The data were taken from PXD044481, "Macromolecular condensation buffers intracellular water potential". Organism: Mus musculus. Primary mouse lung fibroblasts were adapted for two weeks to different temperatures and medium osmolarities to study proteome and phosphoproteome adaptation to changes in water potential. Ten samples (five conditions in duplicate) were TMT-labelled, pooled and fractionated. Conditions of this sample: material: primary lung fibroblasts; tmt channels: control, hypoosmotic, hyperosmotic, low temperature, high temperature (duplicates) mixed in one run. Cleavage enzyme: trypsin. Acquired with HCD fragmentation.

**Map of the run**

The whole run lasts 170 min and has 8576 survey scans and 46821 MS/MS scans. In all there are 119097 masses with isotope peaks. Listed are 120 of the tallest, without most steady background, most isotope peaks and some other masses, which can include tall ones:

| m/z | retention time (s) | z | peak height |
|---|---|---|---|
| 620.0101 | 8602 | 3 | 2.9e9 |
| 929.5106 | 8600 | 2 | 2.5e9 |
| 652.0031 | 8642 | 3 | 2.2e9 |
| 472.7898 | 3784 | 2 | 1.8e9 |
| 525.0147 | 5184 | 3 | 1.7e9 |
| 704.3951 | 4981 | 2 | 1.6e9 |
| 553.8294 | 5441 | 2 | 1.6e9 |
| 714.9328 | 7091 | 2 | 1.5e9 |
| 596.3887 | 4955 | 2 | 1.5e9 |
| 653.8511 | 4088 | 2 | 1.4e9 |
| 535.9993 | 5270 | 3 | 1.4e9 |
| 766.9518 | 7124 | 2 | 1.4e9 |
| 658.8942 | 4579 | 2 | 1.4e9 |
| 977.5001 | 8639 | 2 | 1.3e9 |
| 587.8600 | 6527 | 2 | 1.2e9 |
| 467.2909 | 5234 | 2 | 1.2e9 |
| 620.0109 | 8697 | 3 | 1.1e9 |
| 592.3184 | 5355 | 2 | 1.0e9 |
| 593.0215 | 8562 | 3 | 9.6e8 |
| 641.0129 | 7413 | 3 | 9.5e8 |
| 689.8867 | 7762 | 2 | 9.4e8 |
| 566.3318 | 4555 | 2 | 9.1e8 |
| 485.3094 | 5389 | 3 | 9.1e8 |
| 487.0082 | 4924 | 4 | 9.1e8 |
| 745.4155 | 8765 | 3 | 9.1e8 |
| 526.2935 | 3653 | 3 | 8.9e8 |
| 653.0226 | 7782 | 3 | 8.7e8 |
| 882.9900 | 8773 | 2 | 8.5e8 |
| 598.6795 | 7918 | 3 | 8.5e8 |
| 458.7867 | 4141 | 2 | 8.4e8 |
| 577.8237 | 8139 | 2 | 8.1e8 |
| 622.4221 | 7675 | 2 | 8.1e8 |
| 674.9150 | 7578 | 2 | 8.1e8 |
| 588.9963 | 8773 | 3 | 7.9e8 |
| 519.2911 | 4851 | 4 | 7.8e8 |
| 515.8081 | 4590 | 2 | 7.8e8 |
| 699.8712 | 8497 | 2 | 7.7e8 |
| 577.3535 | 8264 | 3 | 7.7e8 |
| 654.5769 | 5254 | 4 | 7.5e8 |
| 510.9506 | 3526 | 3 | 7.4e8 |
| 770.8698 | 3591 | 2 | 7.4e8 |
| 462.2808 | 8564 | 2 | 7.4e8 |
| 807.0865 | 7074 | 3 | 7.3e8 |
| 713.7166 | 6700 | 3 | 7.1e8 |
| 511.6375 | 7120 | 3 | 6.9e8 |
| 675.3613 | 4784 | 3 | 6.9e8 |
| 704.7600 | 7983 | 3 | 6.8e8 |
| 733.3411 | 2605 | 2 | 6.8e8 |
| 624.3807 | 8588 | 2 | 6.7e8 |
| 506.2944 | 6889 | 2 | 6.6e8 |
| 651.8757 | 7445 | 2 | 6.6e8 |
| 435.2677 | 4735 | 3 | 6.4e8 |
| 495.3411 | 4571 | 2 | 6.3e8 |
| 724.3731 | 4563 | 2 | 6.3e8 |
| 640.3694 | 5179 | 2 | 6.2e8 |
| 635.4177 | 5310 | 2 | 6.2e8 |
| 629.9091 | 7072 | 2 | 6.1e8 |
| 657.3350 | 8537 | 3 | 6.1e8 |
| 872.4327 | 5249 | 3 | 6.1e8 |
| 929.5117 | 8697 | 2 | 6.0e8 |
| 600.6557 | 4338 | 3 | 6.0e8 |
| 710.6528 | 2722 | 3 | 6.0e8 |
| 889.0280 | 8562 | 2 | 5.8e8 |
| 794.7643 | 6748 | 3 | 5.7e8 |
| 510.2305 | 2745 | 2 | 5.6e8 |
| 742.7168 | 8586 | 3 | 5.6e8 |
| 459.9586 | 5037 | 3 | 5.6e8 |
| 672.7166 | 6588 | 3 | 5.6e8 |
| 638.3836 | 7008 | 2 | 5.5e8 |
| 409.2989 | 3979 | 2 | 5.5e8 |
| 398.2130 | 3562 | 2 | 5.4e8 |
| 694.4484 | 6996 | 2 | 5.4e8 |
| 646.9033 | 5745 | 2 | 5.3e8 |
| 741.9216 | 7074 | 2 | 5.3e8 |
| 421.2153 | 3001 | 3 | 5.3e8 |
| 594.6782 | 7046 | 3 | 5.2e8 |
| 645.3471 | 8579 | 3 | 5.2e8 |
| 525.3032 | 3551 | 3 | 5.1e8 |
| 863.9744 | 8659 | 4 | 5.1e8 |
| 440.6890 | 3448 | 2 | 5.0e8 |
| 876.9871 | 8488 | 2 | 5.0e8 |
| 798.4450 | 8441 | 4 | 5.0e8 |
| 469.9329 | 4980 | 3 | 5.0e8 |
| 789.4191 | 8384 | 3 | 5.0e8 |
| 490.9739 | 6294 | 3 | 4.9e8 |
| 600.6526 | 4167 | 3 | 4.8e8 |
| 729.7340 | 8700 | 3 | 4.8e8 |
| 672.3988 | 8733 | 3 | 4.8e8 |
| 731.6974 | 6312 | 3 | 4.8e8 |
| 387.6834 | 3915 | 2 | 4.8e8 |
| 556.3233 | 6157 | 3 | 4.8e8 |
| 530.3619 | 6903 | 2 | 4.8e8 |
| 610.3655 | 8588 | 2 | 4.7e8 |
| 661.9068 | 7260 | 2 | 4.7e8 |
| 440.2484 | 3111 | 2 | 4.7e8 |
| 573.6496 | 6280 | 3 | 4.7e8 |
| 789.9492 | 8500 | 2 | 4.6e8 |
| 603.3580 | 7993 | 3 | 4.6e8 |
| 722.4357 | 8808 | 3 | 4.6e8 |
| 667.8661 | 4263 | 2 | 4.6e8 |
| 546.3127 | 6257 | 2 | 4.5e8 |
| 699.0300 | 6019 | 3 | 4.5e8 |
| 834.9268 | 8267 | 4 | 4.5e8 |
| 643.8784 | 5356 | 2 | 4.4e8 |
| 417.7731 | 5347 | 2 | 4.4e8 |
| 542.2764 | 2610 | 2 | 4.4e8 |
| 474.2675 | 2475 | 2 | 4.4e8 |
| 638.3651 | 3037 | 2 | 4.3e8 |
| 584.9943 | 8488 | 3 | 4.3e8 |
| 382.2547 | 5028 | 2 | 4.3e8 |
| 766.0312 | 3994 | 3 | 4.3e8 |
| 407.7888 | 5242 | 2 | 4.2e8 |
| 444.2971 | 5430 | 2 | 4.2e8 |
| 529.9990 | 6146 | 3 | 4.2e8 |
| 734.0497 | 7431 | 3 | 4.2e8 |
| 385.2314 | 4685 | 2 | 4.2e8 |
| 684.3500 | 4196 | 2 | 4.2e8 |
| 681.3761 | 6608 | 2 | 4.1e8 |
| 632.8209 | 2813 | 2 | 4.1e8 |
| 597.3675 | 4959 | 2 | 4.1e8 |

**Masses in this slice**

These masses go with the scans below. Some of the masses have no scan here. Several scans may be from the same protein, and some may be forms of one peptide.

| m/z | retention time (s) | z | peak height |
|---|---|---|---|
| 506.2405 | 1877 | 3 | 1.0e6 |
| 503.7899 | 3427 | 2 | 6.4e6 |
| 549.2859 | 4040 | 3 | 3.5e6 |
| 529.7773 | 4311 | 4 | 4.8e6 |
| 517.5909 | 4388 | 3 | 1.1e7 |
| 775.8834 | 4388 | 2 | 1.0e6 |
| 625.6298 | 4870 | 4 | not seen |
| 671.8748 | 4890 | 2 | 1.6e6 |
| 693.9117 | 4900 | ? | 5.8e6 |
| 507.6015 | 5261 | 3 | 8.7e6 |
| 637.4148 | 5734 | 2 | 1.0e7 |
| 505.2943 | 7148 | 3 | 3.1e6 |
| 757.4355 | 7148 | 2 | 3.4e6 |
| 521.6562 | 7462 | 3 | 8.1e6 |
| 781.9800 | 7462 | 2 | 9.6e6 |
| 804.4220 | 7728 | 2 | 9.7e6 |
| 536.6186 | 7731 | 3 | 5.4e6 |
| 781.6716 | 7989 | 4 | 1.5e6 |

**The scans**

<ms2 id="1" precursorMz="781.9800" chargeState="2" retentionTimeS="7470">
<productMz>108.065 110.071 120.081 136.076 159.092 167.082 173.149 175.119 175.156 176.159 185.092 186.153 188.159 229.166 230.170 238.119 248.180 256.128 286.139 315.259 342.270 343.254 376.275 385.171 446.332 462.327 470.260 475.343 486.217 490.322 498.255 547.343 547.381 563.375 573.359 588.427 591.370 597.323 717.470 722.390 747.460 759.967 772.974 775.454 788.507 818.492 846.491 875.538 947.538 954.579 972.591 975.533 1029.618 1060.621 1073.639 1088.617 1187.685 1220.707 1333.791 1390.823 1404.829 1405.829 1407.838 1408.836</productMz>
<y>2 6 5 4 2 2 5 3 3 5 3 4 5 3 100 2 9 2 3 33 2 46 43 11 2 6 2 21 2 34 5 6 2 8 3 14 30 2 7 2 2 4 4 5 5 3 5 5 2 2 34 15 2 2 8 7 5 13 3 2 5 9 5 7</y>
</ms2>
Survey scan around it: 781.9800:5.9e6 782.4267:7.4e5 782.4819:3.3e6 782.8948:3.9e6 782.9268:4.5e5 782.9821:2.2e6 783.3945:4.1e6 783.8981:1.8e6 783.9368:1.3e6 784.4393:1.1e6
Top hit: [TMT6plex]-IFTPSAEIVK[TMT6plex] (confidence 0.99)
Fragment matches: y1 +K[TMT6plex] (376.275) | y2 +V (475.343) | y3 +I (588.427) | y4 +E (717.470) | y5 +A (788.507) | y6 +S (875.538) | y7 +P (972.591) | y8 +T (1073.639) | y9 +F (1220.707) | b1 +[TMT6plex]-I (343.254) | b2 +F (490.322) | b3 +T (591.370) | b5 +PS (775.454) | b6 +A (846.491) | b7 +E (975.533) | b8 +I (1088.617) | b9 +V (1187.685) | y7-H2O (954.579) | b3-H2O (573.359) | a1 (315.259) | a2 (462.327) | a3 (563.375) | a5 (747.460) | a6 (818.492) | a7 (947.538) | a8 (1060.621) | parent-H2O++ (772.974) | int. PS-H2O (167.082) | int. PS (185.092) | int. PSA-H2O (238.119) | int. PSA (256.128) | int. TPS (286.139) | int. PSAE (385.171) | int. PSAEI (498.255) | int. PSAEIV (597.323) | immonium F (120.081) | cleaved tag (230.170)

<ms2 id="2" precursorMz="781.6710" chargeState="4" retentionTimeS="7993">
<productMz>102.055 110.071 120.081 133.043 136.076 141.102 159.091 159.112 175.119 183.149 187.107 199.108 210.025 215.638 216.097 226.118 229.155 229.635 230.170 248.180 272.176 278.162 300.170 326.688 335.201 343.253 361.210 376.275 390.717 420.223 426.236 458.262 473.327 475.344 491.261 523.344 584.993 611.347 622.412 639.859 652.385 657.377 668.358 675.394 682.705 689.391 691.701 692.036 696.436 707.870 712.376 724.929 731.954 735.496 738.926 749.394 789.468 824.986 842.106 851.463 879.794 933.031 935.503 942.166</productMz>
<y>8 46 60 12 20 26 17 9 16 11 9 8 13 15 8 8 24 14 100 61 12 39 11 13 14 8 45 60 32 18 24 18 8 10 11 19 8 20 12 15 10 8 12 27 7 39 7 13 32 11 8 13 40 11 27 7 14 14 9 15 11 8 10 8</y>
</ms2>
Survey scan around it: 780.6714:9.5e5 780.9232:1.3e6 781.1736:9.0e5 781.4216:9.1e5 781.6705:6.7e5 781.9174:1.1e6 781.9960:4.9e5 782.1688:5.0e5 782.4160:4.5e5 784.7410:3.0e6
Top hit: [TMT6plex]-MPPPQAFTC[Carbamidomethyl]NTADAPSK[TMT6plex]DIFVK[TMT6plex] isolated at M+1 (confidence 0.95)
Fragment matches: y1 +K[TMT6plex] (376.275) | y2 +V (475.344) | y3 +F (622.412) | y4 +I (735.496) | y8++ (696.436) | y9++ +A (731.954) | y10++ +D (789.468) | y11++ +A (824.986) | b1 +[TMT6plex]-M (361.210) | b2 +P (458.262) | b6 (851.463) | int. PPPQ (420.223) | int. PPPQA (491.261) | int. PSK[TMT6plex]D (657.377) | immonium F (120.081) | immonium C(cam) (133.043) | cleaved tag (230.170)

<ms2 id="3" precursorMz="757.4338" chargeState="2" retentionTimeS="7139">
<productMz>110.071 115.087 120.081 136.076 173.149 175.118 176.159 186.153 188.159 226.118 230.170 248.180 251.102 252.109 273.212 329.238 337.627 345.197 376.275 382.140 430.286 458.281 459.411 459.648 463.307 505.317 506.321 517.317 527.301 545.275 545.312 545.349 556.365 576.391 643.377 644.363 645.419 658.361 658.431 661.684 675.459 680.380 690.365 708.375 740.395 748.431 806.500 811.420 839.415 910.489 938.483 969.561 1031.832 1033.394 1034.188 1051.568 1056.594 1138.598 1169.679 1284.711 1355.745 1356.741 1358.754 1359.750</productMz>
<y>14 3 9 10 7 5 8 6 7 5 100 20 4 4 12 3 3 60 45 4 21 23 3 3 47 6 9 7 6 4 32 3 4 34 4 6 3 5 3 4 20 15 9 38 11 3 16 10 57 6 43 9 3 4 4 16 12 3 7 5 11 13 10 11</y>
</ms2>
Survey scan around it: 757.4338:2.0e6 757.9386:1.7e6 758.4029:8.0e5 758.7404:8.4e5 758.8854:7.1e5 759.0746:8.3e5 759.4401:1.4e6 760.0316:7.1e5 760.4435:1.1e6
Top hit: [TMT6plex]-DLSYMVISK[TMT6plex] (confidence 0.90)
Fragment matches: y1 +K[TMT6plex] (376.275) | y2 +S (463.307) | y3 +I (576.391) | y4 +V (675.459) | y5 +M (806.500) | y6 +Y (969.561) | y7 +S (1056.594) | y8 +L (1169.679) | b1 +[TMT6plex]-D (345.197) | b2 +L (458.281) | b3 +S (545.312) | b4 +Y (708.375) | b5 +M (839.415) | b6 +V (938.483) | b7 +I (1051.568) | b8 +S (1138.598) | y4-NH3 (658.431) | b3-H2O (527.301) | b4-H2O (690.365) | a2 (430.286) | a3 (517.317) | a4 (680.380) | a5 (811.420) | a6 (910.489) | parent-H2O++ (748.431) | int. SY (251.102) | int. SYM (382.140) | immonium Y (136.076) | cleaved tag (230.170)

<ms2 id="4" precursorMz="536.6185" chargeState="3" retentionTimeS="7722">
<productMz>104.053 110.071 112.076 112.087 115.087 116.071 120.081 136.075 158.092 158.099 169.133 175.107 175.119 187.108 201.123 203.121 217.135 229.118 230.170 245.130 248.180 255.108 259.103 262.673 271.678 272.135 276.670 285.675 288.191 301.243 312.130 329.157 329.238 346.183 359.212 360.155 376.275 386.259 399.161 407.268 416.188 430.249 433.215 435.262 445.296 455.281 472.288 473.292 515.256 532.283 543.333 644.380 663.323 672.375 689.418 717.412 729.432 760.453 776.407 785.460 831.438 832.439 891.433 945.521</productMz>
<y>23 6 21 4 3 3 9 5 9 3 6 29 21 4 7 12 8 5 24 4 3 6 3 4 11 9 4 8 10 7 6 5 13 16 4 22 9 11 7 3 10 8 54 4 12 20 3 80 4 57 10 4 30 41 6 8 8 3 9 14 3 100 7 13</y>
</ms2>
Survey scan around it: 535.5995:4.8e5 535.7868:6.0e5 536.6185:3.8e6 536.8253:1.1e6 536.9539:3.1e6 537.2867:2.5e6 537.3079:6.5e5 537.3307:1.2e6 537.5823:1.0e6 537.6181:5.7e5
Top hit: [TMT6plex]-VGSPFDLMVSGNR (confidence 0.99)
Fragment matches: y1 +R (175.119) | y3 +GN (346.183) | y4 +S (433.215) | y5 +V (532.283) | y6 +M (663.323) | y7 +L (776.407) | y8 +D (891.433) | b1 +[TMT6plex]-V (329.238) | b2 +G (386.259) | b3 +S (473.292) | b5 +PF (717.412) | b6 +D (832.439) | b7 +L (945.521) | y1-NH3 (158.092) | y2-NH3 (272.135) | y3-NH3 (329.157) | y4-NH3 (416.188) | y5-NH3 (515.256) | b3-H2O (455.281) | a1 (301.243) | a3 (445.296) | a5 (689.418) | int. VS (187.108) | int. DL-CO (201.123) | int. PF-CO (217.135) | int. DL (229.118) | int. PF (245.130) | int. SGN (259.103) | int. PFD (360.155) | immonium M (104.053) | immonium R-NH3 (112.087) | immonium F (120.081) | cleaved tag (230.170)

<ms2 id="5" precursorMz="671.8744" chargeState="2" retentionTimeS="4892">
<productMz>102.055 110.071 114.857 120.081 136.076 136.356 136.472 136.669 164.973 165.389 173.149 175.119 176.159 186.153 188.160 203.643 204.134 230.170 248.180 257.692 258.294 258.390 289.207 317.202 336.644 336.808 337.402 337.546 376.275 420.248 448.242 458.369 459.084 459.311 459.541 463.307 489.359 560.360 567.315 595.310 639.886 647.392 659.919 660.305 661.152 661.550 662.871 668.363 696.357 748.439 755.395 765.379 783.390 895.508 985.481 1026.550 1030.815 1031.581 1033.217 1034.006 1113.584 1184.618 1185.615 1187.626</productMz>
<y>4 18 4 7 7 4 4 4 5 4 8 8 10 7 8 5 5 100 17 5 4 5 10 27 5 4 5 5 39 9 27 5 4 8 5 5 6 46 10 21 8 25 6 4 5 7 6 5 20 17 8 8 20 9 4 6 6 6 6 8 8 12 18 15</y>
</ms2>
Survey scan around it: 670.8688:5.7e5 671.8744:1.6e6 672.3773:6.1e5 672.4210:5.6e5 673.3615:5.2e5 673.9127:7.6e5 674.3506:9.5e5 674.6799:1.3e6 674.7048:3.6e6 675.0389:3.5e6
Top hit: [TMT6plex]-SMFTSPSK[TMT6plex] (confidence 0.99)
Fragment matches: y1 +K[TMT6plex] (376.275) | y2 +S (463.307) | y3 +P (560.360) | y4 +S (647.392) | y5 +T (748.439) | y6 +F (895.508) | y7 +M (1026.550) | b1 +[TMT6plex]-S (317.202) | b2 +M (448.242) | b3 +F (595.310) | b4 +T (696.357) | b5 +S (783.390) | b5-H2O (765.379) | a1 (289.207) | a2 (420.248) | a3 (567.315) | a4 (668.363) | a5 (755.395) | parent-H2O++ (662.871) | immonium F (120.081) | cleaved tag (230.170)

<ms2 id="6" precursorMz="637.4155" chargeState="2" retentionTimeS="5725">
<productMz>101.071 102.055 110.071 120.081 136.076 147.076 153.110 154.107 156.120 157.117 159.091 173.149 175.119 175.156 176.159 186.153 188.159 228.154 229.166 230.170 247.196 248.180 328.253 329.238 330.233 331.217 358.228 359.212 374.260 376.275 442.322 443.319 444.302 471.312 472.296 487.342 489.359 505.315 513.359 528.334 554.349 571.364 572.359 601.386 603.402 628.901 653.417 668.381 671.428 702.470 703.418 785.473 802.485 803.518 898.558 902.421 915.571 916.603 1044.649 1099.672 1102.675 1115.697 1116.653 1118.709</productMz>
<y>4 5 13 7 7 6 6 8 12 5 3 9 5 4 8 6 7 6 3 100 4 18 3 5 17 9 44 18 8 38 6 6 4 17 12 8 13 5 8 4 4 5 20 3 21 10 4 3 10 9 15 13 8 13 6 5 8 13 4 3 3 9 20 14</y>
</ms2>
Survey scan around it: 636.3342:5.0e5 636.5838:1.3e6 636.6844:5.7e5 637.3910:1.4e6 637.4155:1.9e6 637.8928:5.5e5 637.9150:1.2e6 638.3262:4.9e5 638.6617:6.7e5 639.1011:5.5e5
Top hit: [TMT6plex]-QLTVNLK[TMT6plex] (confidence 0.99)
Fragment matches: y1 +K[TMT6plex] (376.275) | y2 +L (489.359) | y3 +N (603.402) | y4 +V (702.470) | y5 +T (803.518) | y6 +L (916.603) | b1 +[TMT6plex]-Q (358.228) | b2 +L (471.312) | b3 +T (572.359) | b4 +V (671.428) | b5 +N (785.473) | b6 +L (898.558) | b3-H2O (554.349) | b4-H2O (653.417) | a1 (330.233) | a2 (443.319) | parent-NH3++ (628.901) | immonium Q (101.071) | cleaved tag (230.170)

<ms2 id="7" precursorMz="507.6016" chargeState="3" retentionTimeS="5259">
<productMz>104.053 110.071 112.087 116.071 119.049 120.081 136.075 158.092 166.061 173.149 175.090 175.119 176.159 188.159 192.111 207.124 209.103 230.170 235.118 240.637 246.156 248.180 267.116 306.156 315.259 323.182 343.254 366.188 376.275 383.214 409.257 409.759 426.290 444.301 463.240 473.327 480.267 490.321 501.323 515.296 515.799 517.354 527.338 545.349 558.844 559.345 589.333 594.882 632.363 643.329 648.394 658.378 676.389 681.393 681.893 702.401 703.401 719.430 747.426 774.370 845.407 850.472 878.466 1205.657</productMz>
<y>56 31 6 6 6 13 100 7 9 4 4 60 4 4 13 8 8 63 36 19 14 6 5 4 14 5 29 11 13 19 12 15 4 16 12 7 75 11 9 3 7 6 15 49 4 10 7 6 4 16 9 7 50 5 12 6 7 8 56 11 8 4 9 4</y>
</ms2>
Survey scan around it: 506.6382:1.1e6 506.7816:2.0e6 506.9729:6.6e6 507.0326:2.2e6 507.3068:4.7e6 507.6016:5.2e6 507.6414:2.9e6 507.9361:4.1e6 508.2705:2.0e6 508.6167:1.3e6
Top hit: [TMT6plex]-LTTMAMYPHAR (confidence 0.99)
Fragment matches: y1 +R (175.119) | y2 +A (246.156) | y3 +H (383.214) | y3++ (192.111) | y4 +P (480.267) | y4++ (240.637) | y5 +Y (643.329) | y6 +M (774.370) | y7 +A (845.407) | b1 +[TMT6plex]-L (343.254) | b2 +T (444.301) | b3 +T (545.349) | b4 +M (676.389) | b5 +A (747.426) | b6 +M (878.466) | y1-NH3 (158.092) | y3-NH3 (366.188) | y4-NH3 (463.240) | b2-H2O (426.290) | b3-H2O (527.338) | b4-H2O (658.378) | a1 (315.259) | a3 (517.354) | a4 (648.394) | a5 (719.430) | a6 (850.472) | int. PH-CO (207.124) | int. HA (209.103) | int. PH (235.118) | int. PHA (306.156) | immonium M (104.053) | immonium H (110.071) | immonium R-NH3 (112.087) | immonium Y (136.075) | cleaved tag (230.170)

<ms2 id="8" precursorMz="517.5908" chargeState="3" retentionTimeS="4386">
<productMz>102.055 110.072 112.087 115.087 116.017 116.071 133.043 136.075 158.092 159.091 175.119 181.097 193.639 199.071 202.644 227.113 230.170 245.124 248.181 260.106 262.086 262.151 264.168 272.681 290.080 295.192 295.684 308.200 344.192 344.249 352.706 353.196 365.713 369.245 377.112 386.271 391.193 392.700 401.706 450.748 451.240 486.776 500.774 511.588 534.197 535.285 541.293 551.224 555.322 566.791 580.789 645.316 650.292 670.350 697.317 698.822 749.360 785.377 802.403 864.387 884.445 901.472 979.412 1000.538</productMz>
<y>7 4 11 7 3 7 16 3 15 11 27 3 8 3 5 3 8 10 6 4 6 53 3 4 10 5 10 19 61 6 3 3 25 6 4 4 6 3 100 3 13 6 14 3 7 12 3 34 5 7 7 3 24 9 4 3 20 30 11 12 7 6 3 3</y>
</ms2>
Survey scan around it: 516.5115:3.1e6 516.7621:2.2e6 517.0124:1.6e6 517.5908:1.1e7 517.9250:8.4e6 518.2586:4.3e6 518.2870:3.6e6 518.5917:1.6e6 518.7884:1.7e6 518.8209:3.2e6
Top hit: [TMT6plex]-RWDDVVC[Carbamidomethyl]ESR (confidence 0.99)
Fragment matches: y1 +R (175.119) | y2 +S (262.151) | y3 +E (391.193) | y4 +C[Carbamidomethyl] (551.224) | y5 +V (650.292) | y6 +V (749.360) | y7 +D (864.387) | y8 +D (979.412) | b1 +[TMT6plex]-R (386.271) | b1++ (193.639) | b3++ +WD (344.192) | b4 +D (802.403) | b4++ (401.706) | b5 +V (901.472) | b5++ (451.240) | b6 +V (1000.538) | b6++ (500.774) | b7++ +C[Carbamidomethyl] (580.789) | b8++ +E (645.316) | y1-NH3 (158.092) | y2-NH3 (245.124) | y4-NH3 (534.197) | b2-NH3 (555.322) | b3-NH3 (670.350) | b4-NH3 (785.377) | b4-H2O++ (392.700) | b5-NH3 (884.445) | parent-H2O+++ (511.588) | int. VC[Carbamidomethyl] (260.106) | int. C[Carbamidomethyl]E-CO (262.086) | int. C[Carbamidomethyl]E (290.080) | int. C[Carbamidomethyl]ES (377.112) | immonium E (102.055) | immonium R-NH3 (112.087) | immonium C(cam) (133.043) | immonium W (159.091) | cleaved tag (230.170)

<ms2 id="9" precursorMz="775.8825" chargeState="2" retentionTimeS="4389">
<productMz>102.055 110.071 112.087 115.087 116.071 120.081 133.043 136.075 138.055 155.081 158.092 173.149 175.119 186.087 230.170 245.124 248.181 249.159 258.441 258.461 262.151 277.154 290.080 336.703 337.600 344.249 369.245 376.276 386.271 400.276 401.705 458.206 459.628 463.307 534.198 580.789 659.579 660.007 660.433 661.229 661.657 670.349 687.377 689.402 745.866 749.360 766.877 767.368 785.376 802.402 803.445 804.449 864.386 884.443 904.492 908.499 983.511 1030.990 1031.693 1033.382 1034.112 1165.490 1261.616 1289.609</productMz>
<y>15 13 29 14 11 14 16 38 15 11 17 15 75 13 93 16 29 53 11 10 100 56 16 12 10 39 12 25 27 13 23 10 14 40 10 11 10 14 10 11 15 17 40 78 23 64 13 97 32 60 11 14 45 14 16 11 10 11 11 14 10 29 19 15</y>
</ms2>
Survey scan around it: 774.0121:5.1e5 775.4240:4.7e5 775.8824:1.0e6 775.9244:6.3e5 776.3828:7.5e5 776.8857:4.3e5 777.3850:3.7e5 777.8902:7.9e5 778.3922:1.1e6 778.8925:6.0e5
The same neutral mass as scan 8, at another charge and at about the same time. Recurring here: that scan's b1, b4, b7++, y1, y2, y6 and y7.
Top hit: [TMT6plex]-RWDDVVC[Carbamidomethyl]ESR (confidence 0.99)
Fragment matches: y1 +R (175.119) | y2 +S (262.151) | y6 (749.360) | y7 +D (864.386) | y9 +WD (1165.490) | b1 +[TMT6plex]-R (386.271) | b3 +WD (687.377) | b4 +D (802.402) | b7++ +VVC[Carbamidomethyl] (580.789) | b8 +E (1289.609) | y1-NH3 (158.092) | y2-NH3 (245.124) | y4-NH3 (534.198) | b3-NH3 (670.349) | b4-NH3 (785.376) | b5-NH3 (884.443) | b6-NH3 (983.511) | a8 (1261.616) | parent-H2O++ (766.877) | parent-NH3++ (767.368) | int. C[Carbamidomethyl]E (290.080) | immonium E (102.055) | immonium R-NH3 (112.087) | immonium C(cam) (133.043) | cleaved tag (230.170)

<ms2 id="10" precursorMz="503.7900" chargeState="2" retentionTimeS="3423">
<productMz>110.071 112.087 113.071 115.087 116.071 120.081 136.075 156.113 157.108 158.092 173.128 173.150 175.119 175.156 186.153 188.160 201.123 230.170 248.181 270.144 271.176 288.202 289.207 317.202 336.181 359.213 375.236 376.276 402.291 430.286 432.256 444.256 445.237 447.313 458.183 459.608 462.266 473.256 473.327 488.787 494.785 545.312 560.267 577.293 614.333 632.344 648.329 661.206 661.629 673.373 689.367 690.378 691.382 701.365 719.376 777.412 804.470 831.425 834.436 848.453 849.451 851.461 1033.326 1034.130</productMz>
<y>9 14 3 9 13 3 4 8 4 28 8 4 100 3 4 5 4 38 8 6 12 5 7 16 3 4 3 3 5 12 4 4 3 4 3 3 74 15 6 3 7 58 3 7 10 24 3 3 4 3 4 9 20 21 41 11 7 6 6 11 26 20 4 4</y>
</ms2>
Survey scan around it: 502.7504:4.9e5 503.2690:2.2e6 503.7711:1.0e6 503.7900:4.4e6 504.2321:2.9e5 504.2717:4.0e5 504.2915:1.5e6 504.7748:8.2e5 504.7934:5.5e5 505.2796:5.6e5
Top hit: [TMT6plex]-SLDSSLR (confidence 0.95)
Fragment matches: y1 +R (175.119) | y2 +L (288.202) | y3 +S (375.236) | y4 +S (462.266) | y5 +D (577.293) | y6 +L (690.378) | b1 +[TMT6plex]-S (317.202) | b2 +L (430.286) | b3 +D (545.312) | b4 +S (632.344) | b5 +S (719.376) | y1-H2O (157.108) | y1-NH3 (158.092) | y2-NH3 (271.176) | y4-H2O (444.256) | y4-NH3 (445.237) | y5-NH3 (560.267) | b4-H2O (614.333) | b5-H2O (701.365) | a1 (289.207) | a2 (402.291) | a5 (691.382) | parent-H2O++ (494.785) | int. SL-CO (173.128) | int. SL (201.123) | immonium R-NH3 (112.087) | cleaved tag (230.170)

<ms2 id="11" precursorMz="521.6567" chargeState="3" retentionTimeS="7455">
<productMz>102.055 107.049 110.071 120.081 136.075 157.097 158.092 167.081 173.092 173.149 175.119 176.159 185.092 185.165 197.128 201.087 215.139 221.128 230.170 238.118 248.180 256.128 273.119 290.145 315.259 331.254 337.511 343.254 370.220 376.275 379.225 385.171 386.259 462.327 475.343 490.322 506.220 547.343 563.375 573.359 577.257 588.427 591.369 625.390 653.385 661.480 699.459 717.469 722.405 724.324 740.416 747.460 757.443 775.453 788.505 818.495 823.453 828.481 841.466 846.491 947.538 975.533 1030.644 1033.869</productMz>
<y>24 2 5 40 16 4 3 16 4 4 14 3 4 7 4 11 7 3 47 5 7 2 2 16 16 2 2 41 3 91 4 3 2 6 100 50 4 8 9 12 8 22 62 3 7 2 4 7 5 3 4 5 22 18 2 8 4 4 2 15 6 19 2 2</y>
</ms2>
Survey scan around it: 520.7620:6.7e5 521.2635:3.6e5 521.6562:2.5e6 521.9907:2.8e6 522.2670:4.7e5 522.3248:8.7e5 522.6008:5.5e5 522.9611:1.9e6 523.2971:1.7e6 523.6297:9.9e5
The same neutral mass as scan 1, in a different charge state and at about the same time. Shared peaks include scan 1's b5, b6, b7, y1, y2, y3, y4 and y5.
Top hit: [TMT6plex]-IFTPSAEIVK[TMT6plex] (confidence 0.99)
Fragment matches: y1 +K[TMT6plex] (376.275) | y2 +V (475.343) | y3 +I (588.427) | y4 +E (717.469) | y5 +A (788.505) | b1 +[TMT6plex]-I (343.254) | b2 +F (490.322) | b3 +T (591.369) | b5 +PS (775.453) | b6 +A (846.491) | b7 +E (975.533) | y4-H2O (699.459) | b3-H2O (573.359) | b5-H2O (757.443) | b6-H2O (828.481) | a1 (315.259) | a2 (462.327) | a3 (563.375) | a5 (747.460) | a6 (818.495) | a7 (947.538) | int. PS-CO (157.097) | int. PS-H2O (167.081) | int. AE-CO (173.092) | int. PS (185.092) | int. AE (201.087) | int. PSA-H2O (238.118) | int. PSA (256.128) | int. PSAE (385.171) | immonium E (102.055) | immonium F (120.081) | cleaved tag (230.170)
Looks chimeric with: [TMT6plex]-LFYSTFATDDR, 3+, precursor 522.27. Ions: y1 (175.119) | y2 (290.145) | y4 (506.220) | y5 (577.257) | b3 (653.385) | y6 (724.324) | b4 (740.416) | b5 (841.466)

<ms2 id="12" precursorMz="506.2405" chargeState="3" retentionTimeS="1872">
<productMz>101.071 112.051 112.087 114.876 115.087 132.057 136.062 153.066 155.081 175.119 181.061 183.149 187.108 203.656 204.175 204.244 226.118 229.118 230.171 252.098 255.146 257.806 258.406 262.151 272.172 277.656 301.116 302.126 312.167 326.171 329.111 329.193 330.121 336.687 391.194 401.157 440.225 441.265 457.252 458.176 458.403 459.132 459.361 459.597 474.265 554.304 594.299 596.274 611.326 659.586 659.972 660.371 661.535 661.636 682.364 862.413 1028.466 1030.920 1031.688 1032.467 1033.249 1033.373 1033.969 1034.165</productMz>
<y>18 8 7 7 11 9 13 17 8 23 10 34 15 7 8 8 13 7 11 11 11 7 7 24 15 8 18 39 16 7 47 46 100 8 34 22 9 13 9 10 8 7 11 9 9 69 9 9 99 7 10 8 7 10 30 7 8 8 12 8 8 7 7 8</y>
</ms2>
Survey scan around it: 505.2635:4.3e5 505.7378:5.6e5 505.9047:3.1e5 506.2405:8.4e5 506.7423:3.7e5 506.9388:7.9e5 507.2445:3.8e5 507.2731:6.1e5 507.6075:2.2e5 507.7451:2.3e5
Top hit: no peptide assigned

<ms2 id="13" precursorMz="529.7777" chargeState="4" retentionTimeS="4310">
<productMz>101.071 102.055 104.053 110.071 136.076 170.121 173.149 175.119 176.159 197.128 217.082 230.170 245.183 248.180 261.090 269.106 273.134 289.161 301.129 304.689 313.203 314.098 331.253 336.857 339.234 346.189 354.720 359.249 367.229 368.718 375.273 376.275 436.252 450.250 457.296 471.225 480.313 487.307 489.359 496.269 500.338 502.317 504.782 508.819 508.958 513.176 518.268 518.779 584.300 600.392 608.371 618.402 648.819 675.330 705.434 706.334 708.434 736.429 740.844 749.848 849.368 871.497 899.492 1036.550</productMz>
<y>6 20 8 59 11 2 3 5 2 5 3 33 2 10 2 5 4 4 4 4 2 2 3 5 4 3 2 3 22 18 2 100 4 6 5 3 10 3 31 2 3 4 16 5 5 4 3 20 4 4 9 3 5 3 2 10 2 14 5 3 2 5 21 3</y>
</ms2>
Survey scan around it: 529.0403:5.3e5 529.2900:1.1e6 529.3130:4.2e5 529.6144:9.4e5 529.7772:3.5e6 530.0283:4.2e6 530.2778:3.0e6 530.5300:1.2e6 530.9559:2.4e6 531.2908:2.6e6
Top hit: [TMT6plex]-HIQQYHMEDSEIK[TMT6plex] (confidence 0.99)
Fragment matches: y1 +K[TMT6plex] (376.275) | y2 +I (489.359) | y2++ (245.183) | y3 +E (618.402) | y4 +S (705.434) | b1 +[TMT6plex]-H (367.229) | b2 +I (480.313) | b3 +Q (608.371) | b3++ (304.689) | b4 +Q (736.429) | b4++ (368.718) | b5 +Y (899.492) | b5++ (450.250) | b6 +H (1036.550) | b6++ (518.779) | b6+++ (346.189) | b7++ +M (584.300) | b8++ +E (648.819) | b9++ +D (706.334) | b9+++ (471.225) | b10++ +S (749.848) | y1-NH3 (359.249) | y3-H2O (600.392) | b10-H2O++ (740.844) | a1 (339.234) | a4 (708.434) | a5 (871.497) | int. SE (217.082) | int. ME (261.090) | int. HM (269.106) | int. YH-CO (273.134) | int. YH (301.129) | int. HMED (513.176) | immonium Q (101.071) | immonium E (102.055) | immonium M (104.053) | immonium H (110.071) | immonium Y (136.076) | cleaved tag (230.170)

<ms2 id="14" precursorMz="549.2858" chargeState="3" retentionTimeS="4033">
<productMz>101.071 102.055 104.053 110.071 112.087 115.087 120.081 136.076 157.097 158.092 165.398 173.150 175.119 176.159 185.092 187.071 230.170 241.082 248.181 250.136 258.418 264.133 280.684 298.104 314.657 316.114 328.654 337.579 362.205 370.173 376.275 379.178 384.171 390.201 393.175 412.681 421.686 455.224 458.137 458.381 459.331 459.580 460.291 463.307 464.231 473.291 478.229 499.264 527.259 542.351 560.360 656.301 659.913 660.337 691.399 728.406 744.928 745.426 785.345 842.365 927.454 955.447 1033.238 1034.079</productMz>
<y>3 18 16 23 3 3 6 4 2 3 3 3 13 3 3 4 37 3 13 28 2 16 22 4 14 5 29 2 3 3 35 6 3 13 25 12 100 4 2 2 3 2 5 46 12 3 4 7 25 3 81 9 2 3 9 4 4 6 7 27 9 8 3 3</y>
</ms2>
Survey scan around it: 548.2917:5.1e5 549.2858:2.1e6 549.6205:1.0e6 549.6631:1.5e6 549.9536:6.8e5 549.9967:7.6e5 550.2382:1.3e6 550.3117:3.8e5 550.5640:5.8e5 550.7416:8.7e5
Top hit: [TMT6plex]-C[Carbamidomethyl]HEEGLMPSK[TMT6plex] (confidence 0.99)
Fragment matches: y1 +K[TMT6plex] (376.275) | y2 +S (463.307) | y3 +P (560.360) | y3++ (280.684) | y4 +M (691.399) | b1 +[TMT6plex]-C[Carbamidomethyl] (390.201) | b2 +H (527.259) | b2++ (264.133) | b3 +E (656.301) | b3++ (328.654) | b4 +E (785.345) | b4++ (393.175) | b5 +G (842.365) | b5++ (421.686) | b6 +L (955.447) | b6++ (478.229) | y3-H2O (542.351) | b4-H2O++ (384.171) | b5-H2O++ (412.681) | a1 (362.205) | a2 (499.264) | a6 (927.454) | int. PS-CO (157.097) | int. PS (185.092) | int. EG (187.071) | int. EEG-H2O (298.104) | int. EEG (316.114) | immonium E (102.055) | immonium M (104.053) | immonium H (110.071) | cleaved tag (230.170)

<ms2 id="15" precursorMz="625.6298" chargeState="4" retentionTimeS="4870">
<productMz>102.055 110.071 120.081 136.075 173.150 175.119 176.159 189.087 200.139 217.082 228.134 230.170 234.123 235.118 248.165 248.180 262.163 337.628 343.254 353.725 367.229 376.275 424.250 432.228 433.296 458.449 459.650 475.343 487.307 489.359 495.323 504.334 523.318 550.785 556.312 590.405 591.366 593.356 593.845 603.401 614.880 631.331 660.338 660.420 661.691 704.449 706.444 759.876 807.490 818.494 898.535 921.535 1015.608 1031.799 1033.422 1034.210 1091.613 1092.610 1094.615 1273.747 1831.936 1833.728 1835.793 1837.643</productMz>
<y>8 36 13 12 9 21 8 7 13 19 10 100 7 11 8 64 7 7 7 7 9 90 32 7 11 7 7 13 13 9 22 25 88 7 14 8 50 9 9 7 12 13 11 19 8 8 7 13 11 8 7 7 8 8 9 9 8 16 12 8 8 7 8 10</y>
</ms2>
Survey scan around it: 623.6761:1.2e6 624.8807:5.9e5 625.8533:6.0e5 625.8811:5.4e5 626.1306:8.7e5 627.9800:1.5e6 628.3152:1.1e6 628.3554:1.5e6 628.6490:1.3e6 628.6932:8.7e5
Top hit: [TMT6plex]-HGVPPPGK[TMT6plex]PVASVNISQK[TMT6plex] (confidence 0.99)
Fragment matches: y1 +K[TMT6plex] (376.275) | y2 +Q (504.334) | y3 +S (591.366) | y4 +I (704.449) | y5 +N (818.494) | b1 +[TMT6plex]-H (367.229) | b2 +G (424.250) | b3 +V (523.318) | b3++ (262.163) | b8++ (614.880) | b14++ (898.535) | y2-NH3 (487.307) | a3 (495.323) | int. PPPGK[TMT6plex] (706.444) | immonium H (110.071) | cleaved tag (230.170)

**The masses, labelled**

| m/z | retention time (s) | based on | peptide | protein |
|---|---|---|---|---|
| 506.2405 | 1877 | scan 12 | unknown | - |
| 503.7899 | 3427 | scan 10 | [TMT6plex]-SLDSSLR | Ptpn23 (or a close relative) |
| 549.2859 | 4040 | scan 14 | [TMT6plex]-C[Carbamidomethyl]HEEGLMPSK[TMT6plex] | Lamb2 |
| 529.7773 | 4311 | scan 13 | [TMT6plex]-HIQQYHMEDSEIK[TMT6plex] | Os9 |
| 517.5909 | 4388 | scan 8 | [TMT6plex]-RWDDVVC[Carbamidomethyl]ESR | Lamb2 |
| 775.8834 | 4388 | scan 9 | [TMT6plex]-RWDDVVC[Carbamidomethyl]ESR | Lamb2 |
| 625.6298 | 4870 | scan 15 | [TMT6plex]-HGVPPPGK[TMT6plex]PVASVNISQK[TMT6plex] | Ptpn23 |
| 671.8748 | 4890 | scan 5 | [TMT6plex]-SMFTSPSK[TMT6plex] | Cd109 |
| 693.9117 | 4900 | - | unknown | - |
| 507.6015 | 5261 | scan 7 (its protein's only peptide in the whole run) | [TMT6plex]-LTTMAMYPHAR | Rhot1 (rests on one peptide) |
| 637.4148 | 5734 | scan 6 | [TMT6plex]-QLTVNLK[TMT6plex] | Cd109 |
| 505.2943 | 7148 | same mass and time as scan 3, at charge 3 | [TMT6plex]-DLSYMVISK[TMT6plex] | Cd109 |
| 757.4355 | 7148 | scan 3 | [TMT6plex]-DLSYMVISK[TMT6plex] | Cd109 |
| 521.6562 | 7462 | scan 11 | [TMT6plex]-IFTPSAEIVK[TMT6plex] | Pnpt1 |
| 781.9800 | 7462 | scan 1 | [TMT6plex]-IFTPSAEIVK[TMT6plex] | Pnpt1 |
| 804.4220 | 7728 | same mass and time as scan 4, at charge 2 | [TMT6plex]-VGSPFDLMVSGNR | Cd109 |
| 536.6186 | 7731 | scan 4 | [TMT6plex]-VGSPFDLMVSGNR | Cd109 |
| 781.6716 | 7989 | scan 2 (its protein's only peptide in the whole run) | [TMT6plex]-MPPPQAFTC[Carbamidomethyl]NTADAPSK[TMT6plex]DIFVK[TMT6plex] isolated at M+1 | Rhot1 (or a close relative) (rests on one peptide) |

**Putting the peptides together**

- Scans 2 and 7: 2 peptides of Isoform 3 of Mitochondrial Rho GTPase 1 (Rhot1, Q8BG51-3). These scans cover residues 564-596 of its 672 residues. 1 of the peptides could also come from a close relative.
- Scans 3, 4, 5 and 6: 4 peptides of CD109 antigen (Cd109, Q8R422). These scans cover residues 460-467, 481-493, 497-505 and 946-952 of its 1442 residues.
- Scans 8, 9 and 14: 2 peptides of Laminin subunit beta-2 (Lamb2, Q61292). These scans cover residues 199-208 and 750-759 of its 1799 residues.
- Scans 10 and 15: 2 peptides of Tyrosine-protein phosphatase non-receptor type 23 (Ptpn23, Q6PB44). These scans cover residues 1516-1533 and 1645-1651 of its 1692 residues. 1 of the peptides could also come from a close relative.